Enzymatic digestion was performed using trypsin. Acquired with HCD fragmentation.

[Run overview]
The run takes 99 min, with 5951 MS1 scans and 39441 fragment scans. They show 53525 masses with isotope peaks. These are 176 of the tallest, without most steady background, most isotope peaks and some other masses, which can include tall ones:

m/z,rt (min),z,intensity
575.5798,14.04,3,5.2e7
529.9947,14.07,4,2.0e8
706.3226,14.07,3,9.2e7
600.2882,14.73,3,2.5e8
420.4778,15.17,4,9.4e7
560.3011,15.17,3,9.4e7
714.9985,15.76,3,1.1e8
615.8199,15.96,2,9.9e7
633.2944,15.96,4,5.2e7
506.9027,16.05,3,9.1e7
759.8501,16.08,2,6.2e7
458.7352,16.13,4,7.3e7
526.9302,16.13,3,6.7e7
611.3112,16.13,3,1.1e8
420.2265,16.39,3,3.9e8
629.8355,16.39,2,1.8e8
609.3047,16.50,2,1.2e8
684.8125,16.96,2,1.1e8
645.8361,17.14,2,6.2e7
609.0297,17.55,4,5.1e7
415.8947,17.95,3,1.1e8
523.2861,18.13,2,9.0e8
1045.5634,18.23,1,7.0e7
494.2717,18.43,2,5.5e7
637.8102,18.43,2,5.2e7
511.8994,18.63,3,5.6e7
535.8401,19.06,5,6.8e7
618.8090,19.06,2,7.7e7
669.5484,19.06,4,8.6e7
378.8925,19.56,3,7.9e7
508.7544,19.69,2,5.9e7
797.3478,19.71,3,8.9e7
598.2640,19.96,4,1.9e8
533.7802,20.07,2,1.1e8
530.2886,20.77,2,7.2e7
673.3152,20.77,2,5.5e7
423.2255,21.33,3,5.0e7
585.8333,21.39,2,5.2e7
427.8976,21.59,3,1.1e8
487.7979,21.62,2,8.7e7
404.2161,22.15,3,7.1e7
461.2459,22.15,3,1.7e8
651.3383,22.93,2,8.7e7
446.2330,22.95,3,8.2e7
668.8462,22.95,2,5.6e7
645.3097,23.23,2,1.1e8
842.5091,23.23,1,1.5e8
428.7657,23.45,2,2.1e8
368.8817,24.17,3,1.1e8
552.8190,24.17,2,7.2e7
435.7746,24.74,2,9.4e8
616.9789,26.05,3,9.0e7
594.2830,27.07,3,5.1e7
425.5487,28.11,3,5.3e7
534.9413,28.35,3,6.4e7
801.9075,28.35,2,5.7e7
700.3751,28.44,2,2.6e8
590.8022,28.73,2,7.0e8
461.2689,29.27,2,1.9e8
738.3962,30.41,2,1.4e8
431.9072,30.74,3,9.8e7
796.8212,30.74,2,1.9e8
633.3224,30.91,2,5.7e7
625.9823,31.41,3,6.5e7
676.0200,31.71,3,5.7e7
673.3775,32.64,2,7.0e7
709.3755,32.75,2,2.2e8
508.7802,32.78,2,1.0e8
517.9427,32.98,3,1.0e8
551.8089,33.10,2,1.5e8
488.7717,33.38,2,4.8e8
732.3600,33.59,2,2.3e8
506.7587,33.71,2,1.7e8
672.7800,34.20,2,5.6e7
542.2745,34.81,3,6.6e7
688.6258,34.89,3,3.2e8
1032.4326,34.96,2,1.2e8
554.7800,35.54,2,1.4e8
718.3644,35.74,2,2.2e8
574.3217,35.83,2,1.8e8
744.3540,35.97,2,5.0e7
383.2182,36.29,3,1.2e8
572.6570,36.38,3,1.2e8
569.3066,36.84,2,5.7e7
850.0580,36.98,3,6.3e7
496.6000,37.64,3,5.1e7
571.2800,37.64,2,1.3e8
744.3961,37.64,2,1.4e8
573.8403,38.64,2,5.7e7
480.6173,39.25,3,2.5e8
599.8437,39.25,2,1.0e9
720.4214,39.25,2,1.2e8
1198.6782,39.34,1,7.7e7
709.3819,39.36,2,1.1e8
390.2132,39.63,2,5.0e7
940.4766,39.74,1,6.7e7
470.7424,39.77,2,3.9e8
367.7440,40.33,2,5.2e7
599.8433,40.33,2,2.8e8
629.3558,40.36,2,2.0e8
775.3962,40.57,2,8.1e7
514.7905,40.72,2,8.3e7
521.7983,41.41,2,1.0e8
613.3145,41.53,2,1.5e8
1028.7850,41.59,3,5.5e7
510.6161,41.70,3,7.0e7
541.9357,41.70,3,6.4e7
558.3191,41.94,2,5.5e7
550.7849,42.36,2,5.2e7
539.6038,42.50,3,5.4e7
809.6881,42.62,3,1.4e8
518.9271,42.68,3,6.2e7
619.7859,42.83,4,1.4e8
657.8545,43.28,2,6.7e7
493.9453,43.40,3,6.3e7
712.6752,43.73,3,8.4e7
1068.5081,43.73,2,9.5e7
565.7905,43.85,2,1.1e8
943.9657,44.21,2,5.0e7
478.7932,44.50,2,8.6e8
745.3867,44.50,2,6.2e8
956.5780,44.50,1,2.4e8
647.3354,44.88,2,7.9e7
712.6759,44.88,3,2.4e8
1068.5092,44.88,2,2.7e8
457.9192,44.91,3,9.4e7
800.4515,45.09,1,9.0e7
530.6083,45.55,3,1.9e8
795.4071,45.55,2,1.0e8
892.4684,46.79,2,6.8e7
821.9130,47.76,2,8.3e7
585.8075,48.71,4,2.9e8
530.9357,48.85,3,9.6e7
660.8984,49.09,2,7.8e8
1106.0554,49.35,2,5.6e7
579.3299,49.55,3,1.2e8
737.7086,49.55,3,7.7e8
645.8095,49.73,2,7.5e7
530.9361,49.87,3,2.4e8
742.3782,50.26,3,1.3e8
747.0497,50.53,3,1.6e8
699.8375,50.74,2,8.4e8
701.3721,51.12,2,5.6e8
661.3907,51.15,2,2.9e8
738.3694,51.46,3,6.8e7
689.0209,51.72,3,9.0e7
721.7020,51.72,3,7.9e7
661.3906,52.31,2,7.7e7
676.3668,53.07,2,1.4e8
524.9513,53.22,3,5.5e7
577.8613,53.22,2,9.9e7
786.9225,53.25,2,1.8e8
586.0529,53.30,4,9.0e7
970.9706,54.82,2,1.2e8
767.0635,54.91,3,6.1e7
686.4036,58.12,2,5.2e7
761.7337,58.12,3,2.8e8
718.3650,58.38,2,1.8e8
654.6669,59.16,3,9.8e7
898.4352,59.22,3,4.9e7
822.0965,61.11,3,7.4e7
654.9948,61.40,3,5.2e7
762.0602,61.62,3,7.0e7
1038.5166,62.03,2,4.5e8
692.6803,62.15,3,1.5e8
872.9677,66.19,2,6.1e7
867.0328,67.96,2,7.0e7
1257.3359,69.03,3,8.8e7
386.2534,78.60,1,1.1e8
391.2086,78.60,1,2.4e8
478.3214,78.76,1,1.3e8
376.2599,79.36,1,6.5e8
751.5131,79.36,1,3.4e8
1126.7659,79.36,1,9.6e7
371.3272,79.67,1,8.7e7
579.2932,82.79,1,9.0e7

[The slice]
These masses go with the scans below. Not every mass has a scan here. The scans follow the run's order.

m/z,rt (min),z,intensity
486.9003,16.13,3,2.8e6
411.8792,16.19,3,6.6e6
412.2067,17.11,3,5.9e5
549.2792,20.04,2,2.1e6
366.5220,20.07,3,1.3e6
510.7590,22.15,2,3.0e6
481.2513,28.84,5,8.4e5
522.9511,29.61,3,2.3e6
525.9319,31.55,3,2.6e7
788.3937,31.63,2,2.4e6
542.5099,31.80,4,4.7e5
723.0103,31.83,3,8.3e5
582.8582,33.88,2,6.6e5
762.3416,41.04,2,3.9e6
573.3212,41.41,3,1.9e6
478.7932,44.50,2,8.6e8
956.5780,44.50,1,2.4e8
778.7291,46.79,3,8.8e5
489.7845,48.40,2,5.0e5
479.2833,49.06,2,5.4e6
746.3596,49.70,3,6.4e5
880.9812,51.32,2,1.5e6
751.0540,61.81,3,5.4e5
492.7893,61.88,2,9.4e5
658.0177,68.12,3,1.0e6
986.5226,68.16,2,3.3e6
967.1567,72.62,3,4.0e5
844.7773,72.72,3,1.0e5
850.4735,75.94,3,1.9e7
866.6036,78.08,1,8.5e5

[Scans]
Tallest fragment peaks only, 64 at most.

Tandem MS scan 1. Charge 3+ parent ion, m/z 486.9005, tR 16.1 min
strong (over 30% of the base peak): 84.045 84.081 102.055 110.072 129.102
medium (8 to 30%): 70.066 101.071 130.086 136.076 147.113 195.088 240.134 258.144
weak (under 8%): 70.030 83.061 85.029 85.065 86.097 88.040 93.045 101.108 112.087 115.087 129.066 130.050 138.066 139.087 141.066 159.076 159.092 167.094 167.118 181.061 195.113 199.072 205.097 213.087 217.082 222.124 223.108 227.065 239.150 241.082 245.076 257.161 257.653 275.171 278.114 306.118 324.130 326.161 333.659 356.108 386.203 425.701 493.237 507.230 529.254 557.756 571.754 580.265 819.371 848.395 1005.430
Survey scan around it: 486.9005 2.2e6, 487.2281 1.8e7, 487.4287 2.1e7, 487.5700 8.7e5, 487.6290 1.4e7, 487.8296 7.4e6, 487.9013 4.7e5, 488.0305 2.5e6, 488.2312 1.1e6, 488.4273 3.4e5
Proposed peptide: TKDYAGDAAYNAAK (60%)
Fragment annotation: 147.113 [y1+] | 557.756 [y11++] | 129.102 [y1-H2O+] | 130.086 [y1-NH3+] | 386.203 [y4-NH3+] | 84.081 [imm(K-NH3)] | 88.040 [imm(D)] | 101.108 [imm(K)] | 136.076 [imm(Y)]

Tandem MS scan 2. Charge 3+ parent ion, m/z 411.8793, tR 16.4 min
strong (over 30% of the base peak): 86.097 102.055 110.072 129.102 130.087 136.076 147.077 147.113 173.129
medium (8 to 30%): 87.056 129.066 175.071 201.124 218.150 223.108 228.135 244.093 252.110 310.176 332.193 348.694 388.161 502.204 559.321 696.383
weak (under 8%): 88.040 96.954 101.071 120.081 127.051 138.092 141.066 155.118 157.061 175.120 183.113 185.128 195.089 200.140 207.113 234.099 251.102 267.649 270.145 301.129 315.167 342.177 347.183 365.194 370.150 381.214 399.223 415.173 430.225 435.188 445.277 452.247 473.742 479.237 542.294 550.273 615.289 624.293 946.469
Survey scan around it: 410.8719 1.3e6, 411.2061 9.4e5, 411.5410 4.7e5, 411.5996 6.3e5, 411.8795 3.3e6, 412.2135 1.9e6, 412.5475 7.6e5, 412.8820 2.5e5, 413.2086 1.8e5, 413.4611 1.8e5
Proposed peptide: SSISYHNINAK (99%)
Fragment annotation: 147.113 [y1+] | 218.150 [y2+] | 332.193 [y3+] | 445.277 [y4+] | 559.321 [y5+] | 696.383 [y6+] | 348.694 [y6++] | 430.225 [y7++] | 946.469 [y8+] | 473.742 [y8++] | 175.071 [b2+] | 129.102 [y1-H2O+] | 130.087 [y1-NH3+] | 200.140 [y2-H2O+] | 201.124 [y2-NH3+] | 315.167 [y3-NH3+] | 542.294 [y5-NH3+] | 157.061 [b2-H2O+] | 270.145 [b3-H2O+] | 147.077 [a2+] | 223.108 [internal-SY-CO] | 228.135 [internal-NI] | 251.102 [internal-SY] | 252.110 [internal-HN] | 301.129 [internal-YH] | 342.177 [internal-NIN] | 365.194 [internal-HNI] | 370.150 [internal-SYH-H2O] | 388.161 [internal-SYH] | 415.173 [internal-YHN] | 479.237 [internal-HNIN] | 502.204 [internal-SYHN] | 86.097 [imm(L/I)] | 87.056 [imm(N)] | 110.072 [imm(H)] | 136.076 [imm(Y)]

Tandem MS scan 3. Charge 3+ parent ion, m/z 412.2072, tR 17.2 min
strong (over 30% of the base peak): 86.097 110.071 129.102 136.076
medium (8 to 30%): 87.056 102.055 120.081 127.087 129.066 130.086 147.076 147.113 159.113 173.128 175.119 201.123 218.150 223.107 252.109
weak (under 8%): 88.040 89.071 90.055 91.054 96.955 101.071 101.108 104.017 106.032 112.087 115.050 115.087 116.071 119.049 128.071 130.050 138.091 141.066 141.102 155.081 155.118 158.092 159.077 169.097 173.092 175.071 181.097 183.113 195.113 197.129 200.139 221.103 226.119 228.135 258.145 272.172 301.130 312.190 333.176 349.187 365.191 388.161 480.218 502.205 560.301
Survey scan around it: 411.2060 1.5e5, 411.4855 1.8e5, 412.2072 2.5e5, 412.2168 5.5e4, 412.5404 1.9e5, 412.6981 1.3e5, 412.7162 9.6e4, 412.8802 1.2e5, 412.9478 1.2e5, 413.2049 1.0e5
Relative to scan 2, this peptide measures about 0.98 Da heavier. Shared peaks include scan 2's b2+, y1+ and y2+. Shifted by that mass, divided by the ion's charge: that scan's y3+ to 333.176, y5+ to 560.301, y6++ to 349.187.
Proposed peptide: SSISYHNIN(deam)AK (98%)
Fragment annotation: 147.113 [y1+] | 218.150 [y2+] | 333.176 [y3+] | 560.301 [y5+] | 349.187 [y6++] | 175.071 [b2+] | 129.102 [y1-H2O+] | 130.086 [y1-NH3+] | 200.139 [y2-H2O+] | 201.123 [y2-NH3+] | 147.076 [a2+] | 228.135 [internal-NI] | 252.109 [internal-HN] | 301.130 [internal-YH] | 365.191 [internal-HNI] | 388.161 [internal-SYH] | 480.218 [internal-HNIN(deam)] | 502.205 [internal-SYHN] | 86.097 [imm(L/I)] | 87.056 [imm(N)] | 101.108 [imm(K)] | 110.071 [imm(H)] | 136.076 [imm(Y)]

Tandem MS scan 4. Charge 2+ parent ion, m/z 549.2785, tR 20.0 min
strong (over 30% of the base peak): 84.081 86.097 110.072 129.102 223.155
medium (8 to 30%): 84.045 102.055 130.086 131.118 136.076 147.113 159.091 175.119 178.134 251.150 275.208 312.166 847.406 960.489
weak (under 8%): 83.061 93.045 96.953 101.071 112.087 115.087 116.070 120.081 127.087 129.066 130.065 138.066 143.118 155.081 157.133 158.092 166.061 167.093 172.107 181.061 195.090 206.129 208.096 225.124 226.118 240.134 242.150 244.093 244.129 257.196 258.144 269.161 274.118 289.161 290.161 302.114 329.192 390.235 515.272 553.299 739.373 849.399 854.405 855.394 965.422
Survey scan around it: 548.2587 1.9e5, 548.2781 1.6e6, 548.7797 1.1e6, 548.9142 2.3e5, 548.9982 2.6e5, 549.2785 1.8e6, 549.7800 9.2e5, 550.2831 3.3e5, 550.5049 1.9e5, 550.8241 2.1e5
Proposed peptide: HIGSTSWPGR (99%)
Fragment annotation: 175.119 [y1+] | 329.192 [y3+] | 515.272 [y4+] | 847.406 [y8+] | 960.489 [y9+] | 251.150 [b2+] | 158.092 [y1-NH3+] | 312.166 [y3-NH3+] | 290.161 [b3-H2O+] | 223.155 [a2+] | 127.087 [internal-PG-CO] | 155.081 [internal-PG] | 240.134 [internal-IGS-H2O] | 258.144 [internal-IGS] | 274.118 [internal-SW] | 86.097 [imm(L/I)] | 110.072 [imm(H)] | 112.087 [imm(R-NH3)] | 159.091 [imm(W)]
Likely also present: IQDWYDKK, charge 2, m/z 548.28; its peaks: 147.113 [y1+] | 242.150 [b2+] | 275.208 [y2+] | 390.235 [y3+] | 553.299 [y4+] | 739.373 [y5+] | 854.405 [y6+]

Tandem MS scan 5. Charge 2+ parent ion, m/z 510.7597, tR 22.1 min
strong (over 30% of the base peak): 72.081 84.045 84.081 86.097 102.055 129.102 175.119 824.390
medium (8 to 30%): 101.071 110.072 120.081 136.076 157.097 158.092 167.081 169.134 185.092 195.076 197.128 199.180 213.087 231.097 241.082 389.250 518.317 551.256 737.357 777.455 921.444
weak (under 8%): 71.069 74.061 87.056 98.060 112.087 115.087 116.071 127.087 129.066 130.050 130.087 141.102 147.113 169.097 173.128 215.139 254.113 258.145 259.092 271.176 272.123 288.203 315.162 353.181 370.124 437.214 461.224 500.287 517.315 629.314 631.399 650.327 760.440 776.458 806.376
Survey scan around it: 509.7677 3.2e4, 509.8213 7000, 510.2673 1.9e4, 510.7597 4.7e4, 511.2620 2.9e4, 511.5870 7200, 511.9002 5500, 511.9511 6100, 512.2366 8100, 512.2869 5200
Proposed peptide: VPSSVNFDR (99%)
Fragment annotation: 175.119 [y1+] | 437.214 [y3+] | 551.256 [y4+] | 650.327 [y5+] | 737.357 [y6+] | 824.390 [y7+] | 921.444 [y8+] | 461.224 [y8++] | 197.128 [b2+] | 158.092 [y1-NH3+] | 806.376 [y7-H2O+] | 353.181 [b4-H2O+] | 169.134 [a2+] | 254.113 [internal-PSS-H2O] | 272.123 [internal-PSS] | 72.081 [imm(V)] | 87.056 [imm(N)] | 112.087 [imm(R-NH3)] | 120.081 [imm(F)]

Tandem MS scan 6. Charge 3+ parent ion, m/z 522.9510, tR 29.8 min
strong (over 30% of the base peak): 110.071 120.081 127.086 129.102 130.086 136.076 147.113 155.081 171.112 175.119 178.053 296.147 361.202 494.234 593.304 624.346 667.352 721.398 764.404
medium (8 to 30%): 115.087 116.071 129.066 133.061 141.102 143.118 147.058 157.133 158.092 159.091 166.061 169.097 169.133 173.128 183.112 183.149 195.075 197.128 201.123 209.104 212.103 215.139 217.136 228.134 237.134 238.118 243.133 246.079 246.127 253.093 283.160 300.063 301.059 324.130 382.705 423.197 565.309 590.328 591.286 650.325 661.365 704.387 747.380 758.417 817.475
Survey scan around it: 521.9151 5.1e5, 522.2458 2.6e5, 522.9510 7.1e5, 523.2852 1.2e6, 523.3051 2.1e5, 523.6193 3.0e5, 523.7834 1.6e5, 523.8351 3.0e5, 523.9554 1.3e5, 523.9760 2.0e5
Proposed peptide: AVAHDVPIPGYK(carb)TR (40%)
Fragment annotation: 175.119 [y1+] | 667.352 [y5+] | 764.404 [y6+] | 382.705 [y6++] | 171.112 [b2+] | 494.234 [b5+] | 593.304 [b6+] | 158.092 [y1-NH3+] | 650.325 [y5-NH3+] | 747.380 [y6-NH3+] | 143.118 [a2+] | 565.309 [a6+] | 324.130 [internal-AHD] | 423.197 [internal-VAHD] | 110.071 [imm(H)] | 136.076 [imm(Y)]

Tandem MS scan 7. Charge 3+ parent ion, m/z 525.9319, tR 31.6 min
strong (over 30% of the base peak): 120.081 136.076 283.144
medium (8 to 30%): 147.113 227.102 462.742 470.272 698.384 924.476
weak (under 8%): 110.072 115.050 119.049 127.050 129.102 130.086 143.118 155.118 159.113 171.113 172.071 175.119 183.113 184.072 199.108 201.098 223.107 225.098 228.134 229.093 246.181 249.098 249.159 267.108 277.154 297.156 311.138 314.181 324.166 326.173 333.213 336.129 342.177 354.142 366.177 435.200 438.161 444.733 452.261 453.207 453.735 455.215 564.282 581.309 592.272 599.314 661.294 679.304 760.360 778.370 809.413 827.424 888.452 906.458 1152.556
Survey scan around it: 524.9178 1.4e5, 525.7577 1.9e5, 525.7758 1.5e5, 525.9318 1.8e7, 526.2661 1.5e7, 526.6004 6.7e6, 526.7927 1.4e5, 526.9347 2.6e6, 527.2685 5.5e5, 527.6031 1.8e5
Proposed peptide: FYLGGNPEVEHSVK (99%)
Fragment annotation: 147.113 [y1+] | 246.181 [y2+] | 333.213 [y3+] | 470.272 [y4+] | 599.314 [y5+] | 698.384 [y6+] | 827.424 [y7+] | 924.476 [y8+] | 462.742 [y8++] | 1152.556 [y11+] | 311.138 [b2+] | 129.102 [y1-H2O+] | 130.086 [y1-NH3+] | 452.261 [y4-H2O+] | 581.309 [y5-H2O+] | 809.413 [y7-H2O+] | 906.458 [y8-H2O+] | 453.735 [y8-H2O++] | 283.144 [a2+] | 115.050 [internal-GG] | 143.118 [internal-LG-CO] | 171.113 [internal-LG] | 172.071 [internal-GN] | 199.108 [internal-PE-CO] | 225.098 [internal-HS] | 227.102 [internal-PE] | 228.134 [internal-LGG] | 229.093 [internal-GGN] | 249.098 [internal-EH-H2O] | 249.159 [internal-YL-CO] | 267.108 [internal-EH] | 277.154 [internal-YL] | 324.166 [internal-HSV] | 326.173 [internal-PEV] | 336.129 [internal-EHS-H2O] | 342.177 [internal-LGGN] | 354.142 [internal-EHS] | 366.177 [internal-VEH] | 453.207 [internal-VEHS] | 455.215 [internal-PEVE] | 592.272 [internal-PEVEH] | 679.304 [internal-PEVEHS] | 110.072 [imm(H)] | 120.081 [imm(F)] | 136.076 [imm(Y)]

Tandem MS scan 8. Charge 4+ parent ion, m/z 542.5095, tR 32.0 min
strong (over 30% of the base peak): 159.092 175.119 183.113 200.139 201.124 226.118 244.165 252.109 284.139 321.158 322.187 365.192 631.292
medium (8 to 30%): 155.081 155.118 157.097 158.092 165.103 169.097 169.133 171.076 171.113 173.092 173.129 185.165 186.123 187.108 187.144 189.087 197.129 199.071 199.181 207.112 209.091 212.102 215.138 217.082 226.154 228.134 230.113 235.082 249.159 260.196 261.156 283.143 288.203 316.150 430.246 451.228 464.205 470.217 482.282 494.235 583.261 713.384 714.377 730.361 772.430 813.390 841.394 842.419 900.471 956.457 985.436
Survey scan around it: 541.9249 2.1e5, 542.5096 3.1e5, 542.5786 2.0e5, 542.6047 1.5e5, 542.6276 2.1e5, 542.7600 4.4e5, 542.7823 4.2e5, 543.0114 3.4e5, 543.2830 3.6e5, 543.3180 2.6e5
Proposed peptide: NHIPSEDSSGATAGLVHGDFR (90%)
Fragment annotation: 175.119 [y1+] | 322.187 [y2+] | 494.235 [y4+] | 631.292 [y5+] | 316.150 [y5++] | 730.361 [y6+] | 900.471 [y8+] | 252.109 [b2+] | 365.192 [b3+] | 158.092 [y1-NH3+] | 235.082 [b2-NH3+] | 212.102 [internal-GAT-H2O] | 230.113 [internal-GAT]

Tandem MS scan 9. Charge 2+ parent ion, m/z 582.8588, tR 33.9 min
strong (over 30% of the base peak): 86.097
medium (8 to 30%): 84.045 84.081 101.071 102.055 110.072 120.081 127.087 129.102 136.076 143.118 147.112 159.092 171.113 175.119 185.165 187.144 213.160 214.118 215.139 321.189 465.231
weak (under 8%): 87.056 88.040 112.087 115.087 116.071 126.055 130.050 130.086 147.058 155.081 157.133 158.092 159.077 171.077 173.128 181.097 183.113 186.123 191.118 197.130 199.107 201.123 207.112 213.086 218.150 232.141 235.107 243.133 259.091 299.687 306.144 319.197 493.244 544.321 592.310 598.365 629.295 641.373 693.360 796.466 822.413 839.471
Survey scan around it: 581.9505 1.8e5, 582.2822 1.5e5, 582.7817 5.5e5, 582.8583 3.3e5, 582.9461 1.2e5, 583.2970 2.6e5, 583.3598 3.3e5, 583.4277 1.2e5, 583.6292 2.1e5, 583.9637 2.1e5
Proposed peptide: VLLPTPPTK(carb)R (65%)
Fragment annotation: 175.119 [y1+] | 544.321 [y4+] | 641.373 [y5+] | 321.189 [y5++] | 839.471 [y7+] | 213.160 [b2+] | 158.092 [y1-NH3+] | 185.165 [a2+] | 86.097 [imm(L/I)] | 112.087 [imm(R-NH3)]

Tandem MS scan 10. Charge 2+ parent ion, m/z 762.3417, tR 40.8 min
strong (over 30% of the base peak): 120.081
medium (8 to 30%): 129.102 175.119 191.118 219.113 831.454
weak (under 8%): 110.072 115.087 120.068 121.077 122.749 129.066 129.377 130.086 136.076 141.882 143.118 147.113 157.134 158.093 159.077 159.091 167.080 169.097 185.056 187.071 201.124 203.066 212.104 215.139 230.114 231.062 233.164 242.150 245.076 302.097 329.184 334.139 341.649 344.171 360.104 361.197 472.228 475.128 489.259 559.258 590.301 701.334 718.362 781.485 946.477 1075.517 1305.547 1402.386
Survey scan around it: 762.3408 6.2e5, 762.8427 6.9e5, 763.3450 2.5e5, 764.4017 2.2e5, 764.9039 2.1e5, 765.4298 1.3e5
Proposed peptide: FADDEDLQTQWR (99%)
Fragment annotation: 175.119 [y1+] | 361.197 [y2+] | 489.259 [y3+] | 590.301 [y4+] | 718.362 [y5+] | 831.454 [y6+] | 946.477 [y7+] | 1075.517 [y8+] | 1305.547 [y10+] | 219.113 [b2+] | 334.139 [b3+] | 158.093 [y1-NH3+] | 344.171 [y2-NH3+] | 472.228 [y3-NH3+] | 701.334 [y5-NH3+] | 191.118 [a2+] | 159.077 [internal-AD-CO] | 187.071 [internal-AD] | 203.066 [internal-DD-CO] | 212.104 [internal-QT-H2O] | 230.114 [internal-QT] | 231.062 [internal-DD] | 242.150 [internal-LQ] | 245.076 [internal-DE] | 302.097 [internal-ADD] | 360.104 [internal-DDE] | 475.128 [internal-DDED] | 120.081 [imm(F)] | 159.091 [imm(W)]

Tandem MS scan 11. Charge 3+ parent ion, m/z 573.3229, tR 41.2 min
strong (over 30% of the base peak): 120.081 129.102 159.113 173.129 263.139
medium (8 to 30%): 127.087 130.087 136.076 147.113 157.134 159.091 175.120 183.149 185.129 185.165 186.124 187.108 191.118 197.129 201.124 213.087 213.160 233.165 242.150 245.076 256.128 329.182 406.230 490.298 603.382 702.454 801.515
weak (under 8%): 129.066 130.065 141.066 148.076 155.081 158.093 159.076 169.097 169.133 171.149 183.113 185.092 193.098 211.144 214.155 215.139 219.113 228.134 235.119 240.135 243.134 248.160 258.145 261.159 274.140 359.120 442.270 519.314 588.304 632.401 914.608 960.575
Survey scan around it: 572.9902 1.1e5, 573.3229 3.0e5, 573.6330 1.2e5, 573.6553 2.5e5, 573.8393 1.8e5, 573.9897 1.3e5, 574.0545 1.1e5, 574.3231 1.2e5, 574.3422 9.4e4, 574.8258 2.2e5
Proposed peptide: FADENVQIVVLGTGKK (90%)
Fragment annotation: 147.113 [y1+] | 490.298 [y5+] | 603.382 [y6+] | 702.454 [y7+] | 801.515 [y8+] | 914.608 [y9+] | 219.113 [b2+] | 129.102 [y1-H2O+] | 130.087 [y1-NH3+] | 191.118 [a2+] | 329.182 [internal-LGTG] | 359.120 [internal-DEN] | 120.081 [imm(F)]
Likely also present: SVSLQLISATK, charge 2, m/z 573.84; its peaks: 187.108 [b2+] | 248.160 [y2+] | 274.140 [b3+] | 406.230 [y4+] | 519.314 [y5+] | 632.401 [y6+] | 960.575 [y9+]

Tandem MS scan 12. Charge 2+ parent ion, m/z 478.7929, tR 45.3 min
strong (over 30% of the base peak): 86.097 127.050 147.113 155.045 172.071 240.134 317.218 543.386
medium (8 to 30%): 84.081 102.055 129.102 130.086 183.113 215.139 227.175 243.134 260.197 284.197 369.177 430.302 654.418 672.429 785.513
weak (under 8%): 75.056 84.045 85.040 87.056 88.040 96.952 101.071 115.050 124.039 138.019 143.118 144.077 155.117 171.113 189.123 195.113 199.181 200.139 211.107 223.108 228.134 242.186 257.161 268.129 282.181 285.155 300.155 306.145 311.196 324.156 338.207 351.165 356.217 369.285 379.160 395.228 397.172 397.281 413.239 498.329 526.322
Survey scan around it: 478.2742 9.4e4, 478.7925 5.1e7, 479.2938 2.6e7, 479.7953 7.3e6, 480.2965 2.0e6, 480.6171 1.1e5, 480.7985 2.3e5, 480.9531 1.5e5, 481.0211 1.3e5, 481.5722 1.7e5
Proposed peptide: GNLELLGLK (99%)
Fragment annotation: 147.113 [y1+] | 260.197 [y2+] | 317.218 [y3+] | 430.302 [y4+] | 543.386 [y5+] | 672.429 [y6+] | 785.513 [y7+] | 172.071 [b2+] | 285.155 [b3+] | 129.102 [y1-H2O+] | 130.086 [y1-NH3+] | 242.186 [y2-H2O+] | 654.418 [y6-H2O+] | 155.045 [b2-NH3+] | 268.129 [b3-NH3+] | 397.172 [b4-NH3+] | 144.077 [a2+] | 257.161 [a3+] | 143.118 [internal-LG-CO] | 171.113 [internal-LG] | 199.181 [internal-LL-CO] | 200.139 [internal-NL-CO] | 215.139 [internal-LE-CO] | 227.175 [internal-LL] | 228.134 [internal-NL] | 243.134 [internal-LE] | 284.197 [internal-LLG] | 338.207 [internal-LEL-H2O] | 356.217 [internal-LEL] | 397.281 [internal-LLGL] | 413.239 [internal-ELLG] | 84.045 [imm(E-H2O)] | 84.081 [imm(K-NH3)] | 86.097 [imm(L/I)] | 87.056 [imm(N)] | 102.055 [imm(E)]

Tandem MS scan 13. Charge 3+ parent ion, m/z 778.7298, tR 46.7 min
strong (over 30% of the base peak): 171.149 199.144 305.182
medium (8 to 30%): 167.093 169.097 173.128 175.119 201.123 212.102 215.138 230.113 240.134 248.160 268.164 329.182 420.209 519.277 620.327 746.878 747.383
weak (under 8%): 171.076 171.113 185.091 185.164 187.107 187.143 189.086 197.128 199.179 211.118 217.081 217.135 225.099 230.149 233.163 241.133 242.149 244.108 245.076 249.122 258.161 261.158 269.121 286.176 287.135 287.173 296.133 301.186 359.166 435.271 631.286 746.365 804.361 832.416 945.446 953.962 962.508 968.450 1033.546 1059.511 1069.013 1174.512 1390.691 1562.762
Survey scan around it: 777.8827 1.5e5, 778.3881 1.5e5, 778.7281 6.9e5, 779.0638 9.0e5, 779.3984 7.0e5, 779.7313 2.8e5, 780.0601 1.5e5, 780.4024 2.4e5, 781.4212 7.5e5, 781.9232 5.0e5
Proposed peptide: VVSAAGWTATH(cam)YATQLTVDGTK (70%)
Fragment annotation: 248.160 [y2+] | 305.182 [y3+] | 420.209 [y4+] | 519.277 [y5+] | 620.327 [y6+] | 962.508 [y9+] | 1033.546 [y10+] | 1390.691 [y12+] | 746.365 [y13++] | 1562.762 [y14+] | 832.416 [y15++] | 953.962 [y17++] | 199.144 [b2+] | 286.176 [b3+] | 230.149 [y2-H2O+] | 287.173 [y3-H2O+] | 945.446 [y17-NH3++] | 1059.511 [y20-H2O++] | 268.164 [b3-H2O+] | 171.149 [a2+] | 169.097 [internal-VS-H2O] | 173.128 [internal-TV-CO] | 187.107 [internal-VS] | 187.143 [internal-LT-CO] | 197.128 [internal-LT-H2O] | 201.123 [internal-TV] | 212.102 [internal-TQ-H2O] | 215.138 [internal-LT] | 230.113 [internal-TQ] | 242.149 [internal-QL] | 244.108 [internal-GW] | 287.135 [internal-SAAG] | 296.133 [internal-TH(cam)] | 329.182 [internal-VSAA]

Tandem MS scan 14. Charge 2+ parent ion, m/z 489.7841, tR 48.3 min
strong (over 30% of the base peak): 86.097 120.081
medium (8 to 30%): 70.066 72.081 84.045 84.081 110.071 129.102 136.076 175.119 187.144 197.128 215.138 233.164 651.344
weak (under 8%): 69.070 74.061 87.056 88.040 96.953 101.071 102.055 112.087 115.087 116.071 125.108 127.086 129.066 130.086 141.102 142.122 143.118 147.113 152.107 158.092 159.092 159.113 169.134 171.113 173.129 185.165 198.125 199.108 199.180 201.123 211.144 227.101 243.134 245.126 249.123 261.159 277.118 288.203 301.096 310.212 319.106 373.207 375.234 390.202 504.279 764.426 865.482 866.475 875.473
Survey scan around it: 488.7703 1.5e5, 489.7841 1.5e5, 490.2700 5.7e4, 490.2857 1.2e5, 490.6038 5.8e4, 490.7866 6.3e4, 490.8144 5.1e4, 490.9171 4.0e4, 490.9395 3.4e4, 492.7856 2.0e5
Proposed peptide: LTLFEISR (99%)
Fragment annotation: 175.119 [y1+] | 375.234 [y3+] | 504.279 [y4+] | 651.344 [y5+] | 764.426 [y6+] | 865.482 [y7+] | 215.138 [b2+] | 158.092 [y1-NH3+] | 245.126 [y2-NH3+] | 197.128 [b2-H2O+] | 310.212 [b3-H2O+] | 187.144 [a2+] | 173.129 [internal-IS-CO] | 201.123 [internal-IS] | 233.164 [internal-LF-CO] | 243.134 [internal-EI] | 249.123 [internal-FE-CO] | 261.159 [internal-LF] | 277.118 [internal-FE] | 390.202 [internal-LFE] | 74.061 [imm(T)] | 84.045 [imm(E-H2O)] | 86.097 [imm(L/I)] | 102.055 [imm(E)] | 112.087 [imm(R-NH3)] | 120.081 [imm(F)]

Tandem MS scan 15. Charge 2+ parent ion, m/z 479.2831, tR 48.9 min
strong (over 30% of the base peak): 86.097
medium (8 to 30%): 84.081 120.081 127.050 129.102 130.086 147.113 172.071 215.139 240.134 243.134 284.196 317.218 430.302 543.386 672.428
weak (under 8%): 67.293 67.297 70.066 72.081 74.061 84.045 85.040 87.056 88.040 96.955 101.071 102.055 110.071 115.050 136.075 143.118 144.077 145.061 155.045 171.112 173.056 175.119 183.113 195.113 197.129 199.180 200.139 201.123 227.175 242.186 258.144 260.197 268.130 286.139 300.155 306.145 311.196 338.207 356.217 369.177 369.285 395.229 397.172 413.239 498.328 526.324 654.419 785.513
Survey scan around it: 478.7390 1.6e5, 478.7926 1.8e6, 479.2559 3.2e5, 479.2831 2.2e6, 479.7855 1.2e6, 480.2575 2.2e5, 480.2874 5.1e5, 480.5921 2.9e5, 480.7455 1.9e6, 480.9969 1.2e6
Against scan 12, the neutral mass is about 0.98 Da heavier. The peaks in common include that scan's y1+, y2+, y3+, y4+, y5+, y6+ and y7+. Moved by the same mass: scan 12's b2+ to 173.056, b3+ to 286.139.
Proposed peptide: GN(deam)LELLGLK (98%)
Fragment annotation: 147.113 [y1+] | 260.197 [y2+] | 317.218 [y3+] | 430.302 [y4+] | 543.386 [y5+] | 672.428 [y6+] | 785.513 [y7+] | 173.056 [b2+] | 286.139 [b3+] | 129.102 [y1-H2O+] | 130.086 [y1-NH3+] | 242.186 [y2-H2O+] | 654.419 [y6-H2O+] | 155.045 [b2-H2O+] | 268.130 [b3-H2O+] | 397.172 [b4-H2O+] | 145.061 [a2+] | 258.144 [a3+] | 143.118 [internal-LG-CO] | 171.112 [internal-LG] | 199.180 [internal-LL-CO] | 215.139 [internal-LE-CO] | 227.175 [internal-LL] | 243.134 [internal-LE] | 284.196 [internal-LLG] | 338.207 [internal-LEL-H2O] | 356.217 [internal-LEL] | 413.239 [internal-ELLG] | 84.045 [imm(E-H2O)] | 84.081 [imm(K-NH3)] | 86.097 [imm(L/I)] | 102.055 [imm(E)]

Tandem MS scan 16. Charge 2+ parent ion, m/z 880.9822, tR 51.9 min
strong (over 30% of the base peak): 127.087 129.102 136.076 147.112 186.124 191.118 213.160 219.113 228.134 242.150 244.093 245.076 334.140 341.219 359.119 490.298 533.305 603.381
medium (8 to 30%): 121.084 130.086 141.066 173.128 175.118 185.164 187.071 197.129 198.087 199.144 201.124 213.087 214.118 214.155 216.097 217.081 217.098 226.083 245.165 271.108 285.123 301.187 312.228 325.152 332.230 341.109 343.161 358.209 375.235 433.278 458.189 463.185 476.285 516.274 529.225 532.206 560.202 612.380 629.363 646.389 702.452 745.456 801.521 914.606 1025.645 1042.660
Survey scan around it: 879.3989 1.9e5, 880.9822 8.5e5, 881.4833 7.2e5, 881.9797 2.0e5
Proposed peptide: unknown

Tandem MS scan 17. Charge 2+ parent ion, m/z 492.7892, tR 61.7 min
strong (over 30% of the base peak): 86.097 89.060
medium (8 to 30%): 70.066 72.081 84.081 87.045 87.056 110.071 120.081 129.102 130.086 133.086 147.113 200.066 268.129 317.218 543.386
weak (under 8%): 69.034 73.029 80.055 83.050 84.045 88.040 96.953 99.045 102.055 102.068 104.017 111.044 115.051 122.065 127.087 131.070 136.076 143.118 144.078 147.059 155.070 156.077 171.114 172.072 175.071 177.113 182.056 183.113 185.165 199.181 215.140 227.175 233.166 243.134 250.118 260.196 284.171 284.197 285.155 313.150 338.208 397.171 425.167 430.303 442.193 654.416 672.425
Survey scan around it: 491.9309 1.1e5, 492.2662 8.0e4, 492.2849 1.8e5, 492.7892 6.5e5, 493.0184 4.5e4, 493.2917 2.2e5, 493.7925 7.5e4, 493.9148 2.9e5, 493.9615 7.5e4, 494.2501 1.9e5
Relative to scan 12, the neutral mass is about 27.99 Da heavier. Shared peaks include that scan's y1+, y2+, y3+, y4+, y5+ and y6+. Moved by the same mass: scan 12's b2+ to 200.066, b3+ to 313.150.
Proposed peptide: (fo)-GNLELLGLK (85%)
Fragment annotation: 147.113 [y1+] | 260.196 [y2+] | 317.218 [y3+] | 430.303 [y4+] | 543.386 [y5+] | 672.425 [y6+] | 200.066 [b2+] | 313.150 [b3+] | 442.193 [b4+] | 129.102 [y1-H2O+] | 130.086 [y1-NH3+] | 654.416 [y6-H2O+] | 182.056 [b2-H2O+] | 425.167 [b4-NH3+] | 172.072 [a2+] | 285.155 [a3+] | 284.197 [internal-LLG] | 84.045 [imm(E-H2O)] | 84.081 [imm(K-NH3)] | 86.097 [imm(L/I)] | 87.056 [imm(N)] | 102.055 [imm(E)]

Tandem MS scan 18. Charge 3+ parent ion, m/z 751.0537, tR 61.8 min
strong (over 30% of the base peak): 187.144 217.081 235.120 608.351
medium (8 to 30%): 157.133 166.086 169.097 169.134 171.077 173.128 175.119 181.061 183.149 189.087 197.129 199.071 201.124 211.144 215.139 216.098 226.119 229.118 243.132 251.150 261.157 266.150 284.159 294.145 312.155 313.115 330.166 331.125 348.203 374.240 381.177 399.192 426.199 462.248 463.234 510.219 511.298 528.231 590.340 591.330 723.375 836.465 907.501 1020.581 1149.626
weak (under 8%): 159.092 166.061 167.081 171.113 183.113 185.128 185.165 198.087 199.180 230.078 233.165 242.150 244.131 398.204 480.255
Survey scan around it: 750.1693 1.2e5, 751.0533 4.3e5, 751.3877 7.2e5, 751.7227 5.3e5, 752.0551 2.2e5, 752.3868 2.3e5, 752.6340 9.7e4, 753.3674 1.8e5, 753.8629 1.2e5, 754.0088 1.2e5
Proposed peptide: ESIDTLDGGTIELALDPHLNK (99%)
Fragment annotation: 261.157 [y2+] | 374.240 [y3+] | 511.298 [y4+] | 608.351 [y5+] | 723.375 [y6+] | 836.465 [y7+] | 907.501 [y8+] | 1020.581 [y9+] | 1149.626 [y10+] | 217.081 [b2+] | 330.166 [b3+] | 244.131 [y2-NH3+] | 591.330 [y5-NH3+] | 199.071 [b2-H2O+] | 312.155 [b3-H2O+] | 528.231 [b5-H2O+] | 189.087 [a2+] | 198.087 [internal-GGT-H2O] | 216.098 [internal-GGT] | 230.078 [internal-DGG] | 331.125 [internal-DGGT] | 348.203 [internal-PHL] | 462.248 [internal-PHLN]

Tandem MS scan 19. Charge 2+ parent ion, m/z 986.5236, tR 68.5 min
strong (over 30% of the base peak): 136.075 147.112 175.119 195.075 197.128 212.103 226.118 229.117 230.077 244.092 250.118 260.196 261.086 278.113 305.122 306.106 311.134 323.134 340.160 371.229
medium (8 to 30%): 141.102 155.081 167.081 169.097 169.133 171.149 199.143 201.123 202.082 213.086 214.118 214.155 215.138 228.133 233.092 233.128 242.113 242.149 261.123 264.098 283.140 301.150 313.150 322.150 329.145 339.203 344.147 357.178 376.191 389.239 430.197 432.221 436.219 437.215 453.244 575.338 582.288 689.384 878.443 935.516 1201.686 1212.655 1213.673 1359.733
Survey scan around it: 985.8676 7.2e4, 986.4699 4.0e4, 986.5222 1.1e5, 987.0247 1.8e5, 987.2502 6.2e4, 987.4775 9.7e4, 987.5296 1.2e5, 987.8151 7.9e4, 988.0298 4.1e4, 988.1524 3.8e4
Proposed peptide: NPQLQDLDIFVNSVEIK (99%)
Fragment annotation: 147.112 [y1+] | 260.196 [y2+] | 389.239 [y3+] | 575.338 [y5+] | 689.384 [y6+] | 935.516 [y8+] | 212.103 [b2+] | 340.160 [b3+] | 453.244 [b4+] | 371.229 [y3-H2O+] | 195.075 [b2-NH3+] | 322.150 [b3-H2O+] | 323.134 [b3-NH3+] | 436.219 [b4-NH3+] | 283.140 [internal-VNS-H2O] | 301.150 [internal-VNS] | 339.203 [internal-PQL] | 344.147 [internal-DLD] | 357.178 [internal-LQD] | 582.288 [internal-PQLQD]

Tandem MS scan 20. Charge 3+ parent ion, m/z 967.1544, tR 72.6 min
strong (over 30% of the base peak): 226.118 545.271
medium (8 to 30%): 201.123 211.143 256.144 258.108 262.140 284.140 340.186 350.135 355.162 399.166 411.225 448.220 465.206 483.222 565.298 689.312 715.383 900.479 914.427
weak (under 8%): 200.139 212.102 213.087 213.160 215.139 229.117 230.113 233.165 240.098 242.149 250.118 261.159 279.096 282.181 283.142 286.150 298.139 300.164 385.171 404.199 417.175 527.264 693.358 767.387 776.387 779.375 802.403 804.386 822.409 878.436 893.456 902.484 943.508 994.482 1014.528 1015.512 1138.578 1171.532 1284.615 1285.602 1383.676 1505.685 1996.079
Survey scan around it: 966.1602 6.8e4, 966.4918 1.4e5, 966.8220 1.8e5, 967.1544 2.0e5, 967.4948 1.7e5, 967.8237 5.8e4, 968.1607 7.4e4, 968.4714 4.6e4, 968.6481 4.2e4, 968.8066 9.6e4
Proposed peptide: QEPQPLEAYDLVSDLSVDGKGIPWDK (99%)
Fragment annotation: 262.140 [y2+] | 448.220 [y3+] | 545.271 [y4+] | 715.383 [y6+] | 900.479 [y8+] | 1015.512 [y9+] | 258.108 [b2+] | 355.162 [b3+] | 483.222 [b4+] | 693.358 [b6+] | 822.409 [b7+] | 1171.532 [b10+] | 1284.615 [b11+] | 1383.676 [b12+] | 527.264 [y4-H2O+] | 240.098 [b2-H2O+] | 465.206 [b4-H2O+] | 804.386 [b7-H2O+] | 230.113 [a2+] | 201.123 [internal-LS] | 211.143 [internal-PL] | 213.160 [internal-LV] | 226.118 [internal-PQ] | 229.117 [internal-DL] | 256.144 [internal-PW-CO] | 279.096 [internal-YD] | 284.140 [internal-PW] | 340.186 [internal-PLE] | 350.135 [internal-AYD] | 399.166 [internal-PWD] | 411.225 [internal-PLEA] | 565.298 [internal-PQPLE] | 689.312 [internal-PLEAYD]

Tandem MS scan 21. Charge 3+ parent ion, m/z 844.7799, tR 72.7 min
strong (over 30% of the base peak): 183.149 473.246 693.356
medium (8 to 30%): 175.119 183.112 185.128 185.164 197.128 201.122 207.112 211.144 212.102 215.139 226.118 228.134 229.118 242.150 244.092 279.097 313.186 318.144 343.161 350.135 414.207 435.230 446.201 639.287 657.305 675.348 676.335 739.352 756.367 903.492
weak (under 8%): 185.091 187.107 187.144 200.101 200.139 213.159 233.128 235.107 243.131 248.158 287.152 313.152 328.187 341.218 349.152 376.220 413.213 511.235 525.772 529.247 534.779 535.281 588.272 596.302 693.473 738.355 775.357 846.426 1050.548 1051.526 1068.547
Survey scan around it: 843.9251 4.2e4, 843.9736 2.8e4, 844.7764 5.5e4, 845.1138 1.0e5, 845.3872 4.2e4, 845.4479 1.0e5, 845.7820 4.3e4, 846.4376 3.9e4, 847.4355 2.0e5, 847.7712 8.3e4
Proposed peptide: QWVGGEVIQALAYDVPIPGYQTK (90%)
Fragment annotation: 248.158 [y2+] | 376.220 [y3+] | 596.302 [y5+] | 693.356 [y6+] | 903.492 [y8+] | 676.335 [y12++] | 414.207 [b3+] | 657.305 [b6+] | 756.367 [b7+] | 1068.547 [b10+] | 675.348 [y6-H2O+] | 511.235 [b5-NH3+] | 639.287 [b6-H2O+] | 738.355 [b7-H2O+] | 739.352 [b7-NH3+] | 1050.548 [b10-H2O+] | 1051.526 [b10-NH3+] | 287.152 [a2+] | 244.092 [internal-GGE] | 313.186 [internal-IQA] | 318.144 [internal-PGY] | 341.218 [internal-VIQ] | 343.161 [internal-VGGE] | 349.152 [internal-GYQ] | 350.135 [internal-AYD] | 446.201 [internal-PGYQ]

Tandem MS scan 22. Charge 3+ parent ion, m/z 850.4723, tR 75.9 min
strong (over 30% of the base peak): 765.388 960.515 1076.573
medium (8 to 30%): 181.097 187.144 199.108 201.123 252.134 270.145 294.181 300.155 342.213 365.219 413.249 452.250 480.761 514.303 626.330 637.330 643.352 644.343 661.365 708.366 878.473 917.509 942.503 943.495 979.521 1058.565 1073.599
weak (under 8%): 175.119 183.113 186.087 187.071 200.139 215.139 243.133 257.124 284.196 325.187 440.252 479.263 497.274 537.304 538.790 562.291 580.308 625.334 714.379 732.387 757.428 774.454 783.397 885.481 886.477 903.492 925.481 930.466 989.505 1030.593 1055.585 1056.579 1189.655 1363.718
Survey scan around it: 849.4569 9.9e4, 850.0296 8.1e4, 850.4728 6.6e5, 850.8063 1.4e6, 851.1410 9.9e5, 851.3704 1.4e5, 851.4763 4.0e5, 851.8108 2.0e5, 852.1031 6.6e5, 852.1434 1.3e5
Proposed peptide: (carb)-LGKATFLEGIISSLPTLGAGQSAFK (75%) or LGK(carb)ATFLEGIISSLPTLGAGQSAFK (15%)
Same sequence; the site is what is uncertain.
Fragment annotation (first sequence): 294.181 [y2+] | 365.219 [y3+] | 183.113 [y3++] | 452.250 [y4+] | 580.308 [y5+] | 637.330 [y6+] | 708.366 [y7+] | 765.388 [y8+] | 878.473 [y9+] | 979.521 [y10+] | 1076.573 [y11+] | 538.790 [y11++] | 1189.655 [y12+] | 1363.718 [y14+] | 342.213 [b3+] | 413.249 [b4+] | 514.303 [b5+] | 661.365 [b6+] | 774.454 [b7+] | 903.492 [b8+] | 960.515 [b9+] | 480.761 [b9++] | 1073.599 [b10+] | 537.304 [b10++] | 1058.565 [y11-H2O+] | 325.187 [b3-NH3+] | 497.274 [b5-NH3+] | 643.352 [b6-H2O+] | 644.343 [b6-NH3+] | 757.428 [b7-NH3+] | 885.481 [b8-H2O+] | 942.503 [b9-H2O+] | 943.495 [b9-NH3+] | 1055.585 [b10-H2O+] | 1056.579 [b10-NH3+] | 181.097 [internal-PT-H2O] | 186.087 [internal-GQ] | 187.071 [internal-EG] | 187.144 [internal-TL-CO] | 199.108 [internal-PT] | 200.139 [internal-KA] | 201.123 [internal-IS] | 215.139 [internal-TL] | 243.133 [internal-LE] | 257.124 [internal-AGQ] | 284.196 [internal-GII] | 300.155 [internal-LEG] | 440.252 [internal-PTLGA] | 886.477 [b8-H2O+ isotope]

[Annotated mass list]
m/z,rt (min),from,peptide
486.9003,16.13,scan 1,TKDYAGDAAYNAAK (uncertain)
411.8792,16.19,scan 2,SSISYHNINAK
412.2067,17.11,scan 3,SSISYHNIN(deam)AK
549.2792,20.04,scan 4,HIGSTSWPGR
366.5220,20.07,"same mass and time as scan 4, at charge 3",HIGSTSWPGR
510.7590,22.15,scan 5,VPSSVNFDR
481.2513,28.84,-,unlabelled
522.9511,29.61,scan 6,AVAHDVPIPGYK(carb)TR (only a guess)
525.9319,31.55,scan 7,FYLGGNPEVEHSVK
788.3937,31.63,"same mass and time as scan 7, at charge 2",FYLGGNPEVEHSVK
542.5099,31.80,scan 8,NHIPSEDSSGATAGLVHGDFR
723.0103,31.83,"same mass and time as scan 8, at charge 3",NHIPSEDSSGATAGLVHGDFR
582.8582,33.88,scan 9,VLLPTPPTK(carb)R (uncertain)
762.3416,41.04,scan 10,FADDEDLQTQWR
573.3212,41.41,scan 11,FADENVQIVVLGTGKK
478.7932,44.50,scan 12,GNLELLGLK
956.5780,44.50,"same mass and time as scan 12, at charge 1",GNLELLGLK
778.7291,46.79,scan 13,VVSAAGWTATH(cam)YATQLTVDGTK (uncertain)
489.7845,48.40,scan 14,LTLFEISR
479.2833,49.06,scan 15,GN(deam)LELLGLK
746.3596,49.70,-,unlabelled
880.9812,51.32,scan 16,unlabelled
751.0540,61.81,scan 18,ESIDTLDGGTIELALDPHLNK
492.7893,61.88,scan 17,(fo)-GNLELLGLK
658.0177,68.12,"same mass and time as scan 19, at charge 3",NPQLQDLDIFVNSVEIK
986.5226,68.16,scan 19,NPQLQDLDIFVNSVEIK
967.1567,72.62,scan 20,QEPQPLEAYDLVSDLSVDGKGIPWDK
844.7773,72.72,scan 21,QWVGGEVIQALAYDVPIPGYQTK
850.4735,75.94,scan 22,(carb)-LGKATFLEGIISSLPTLGAGQSAFK (site uncertain)
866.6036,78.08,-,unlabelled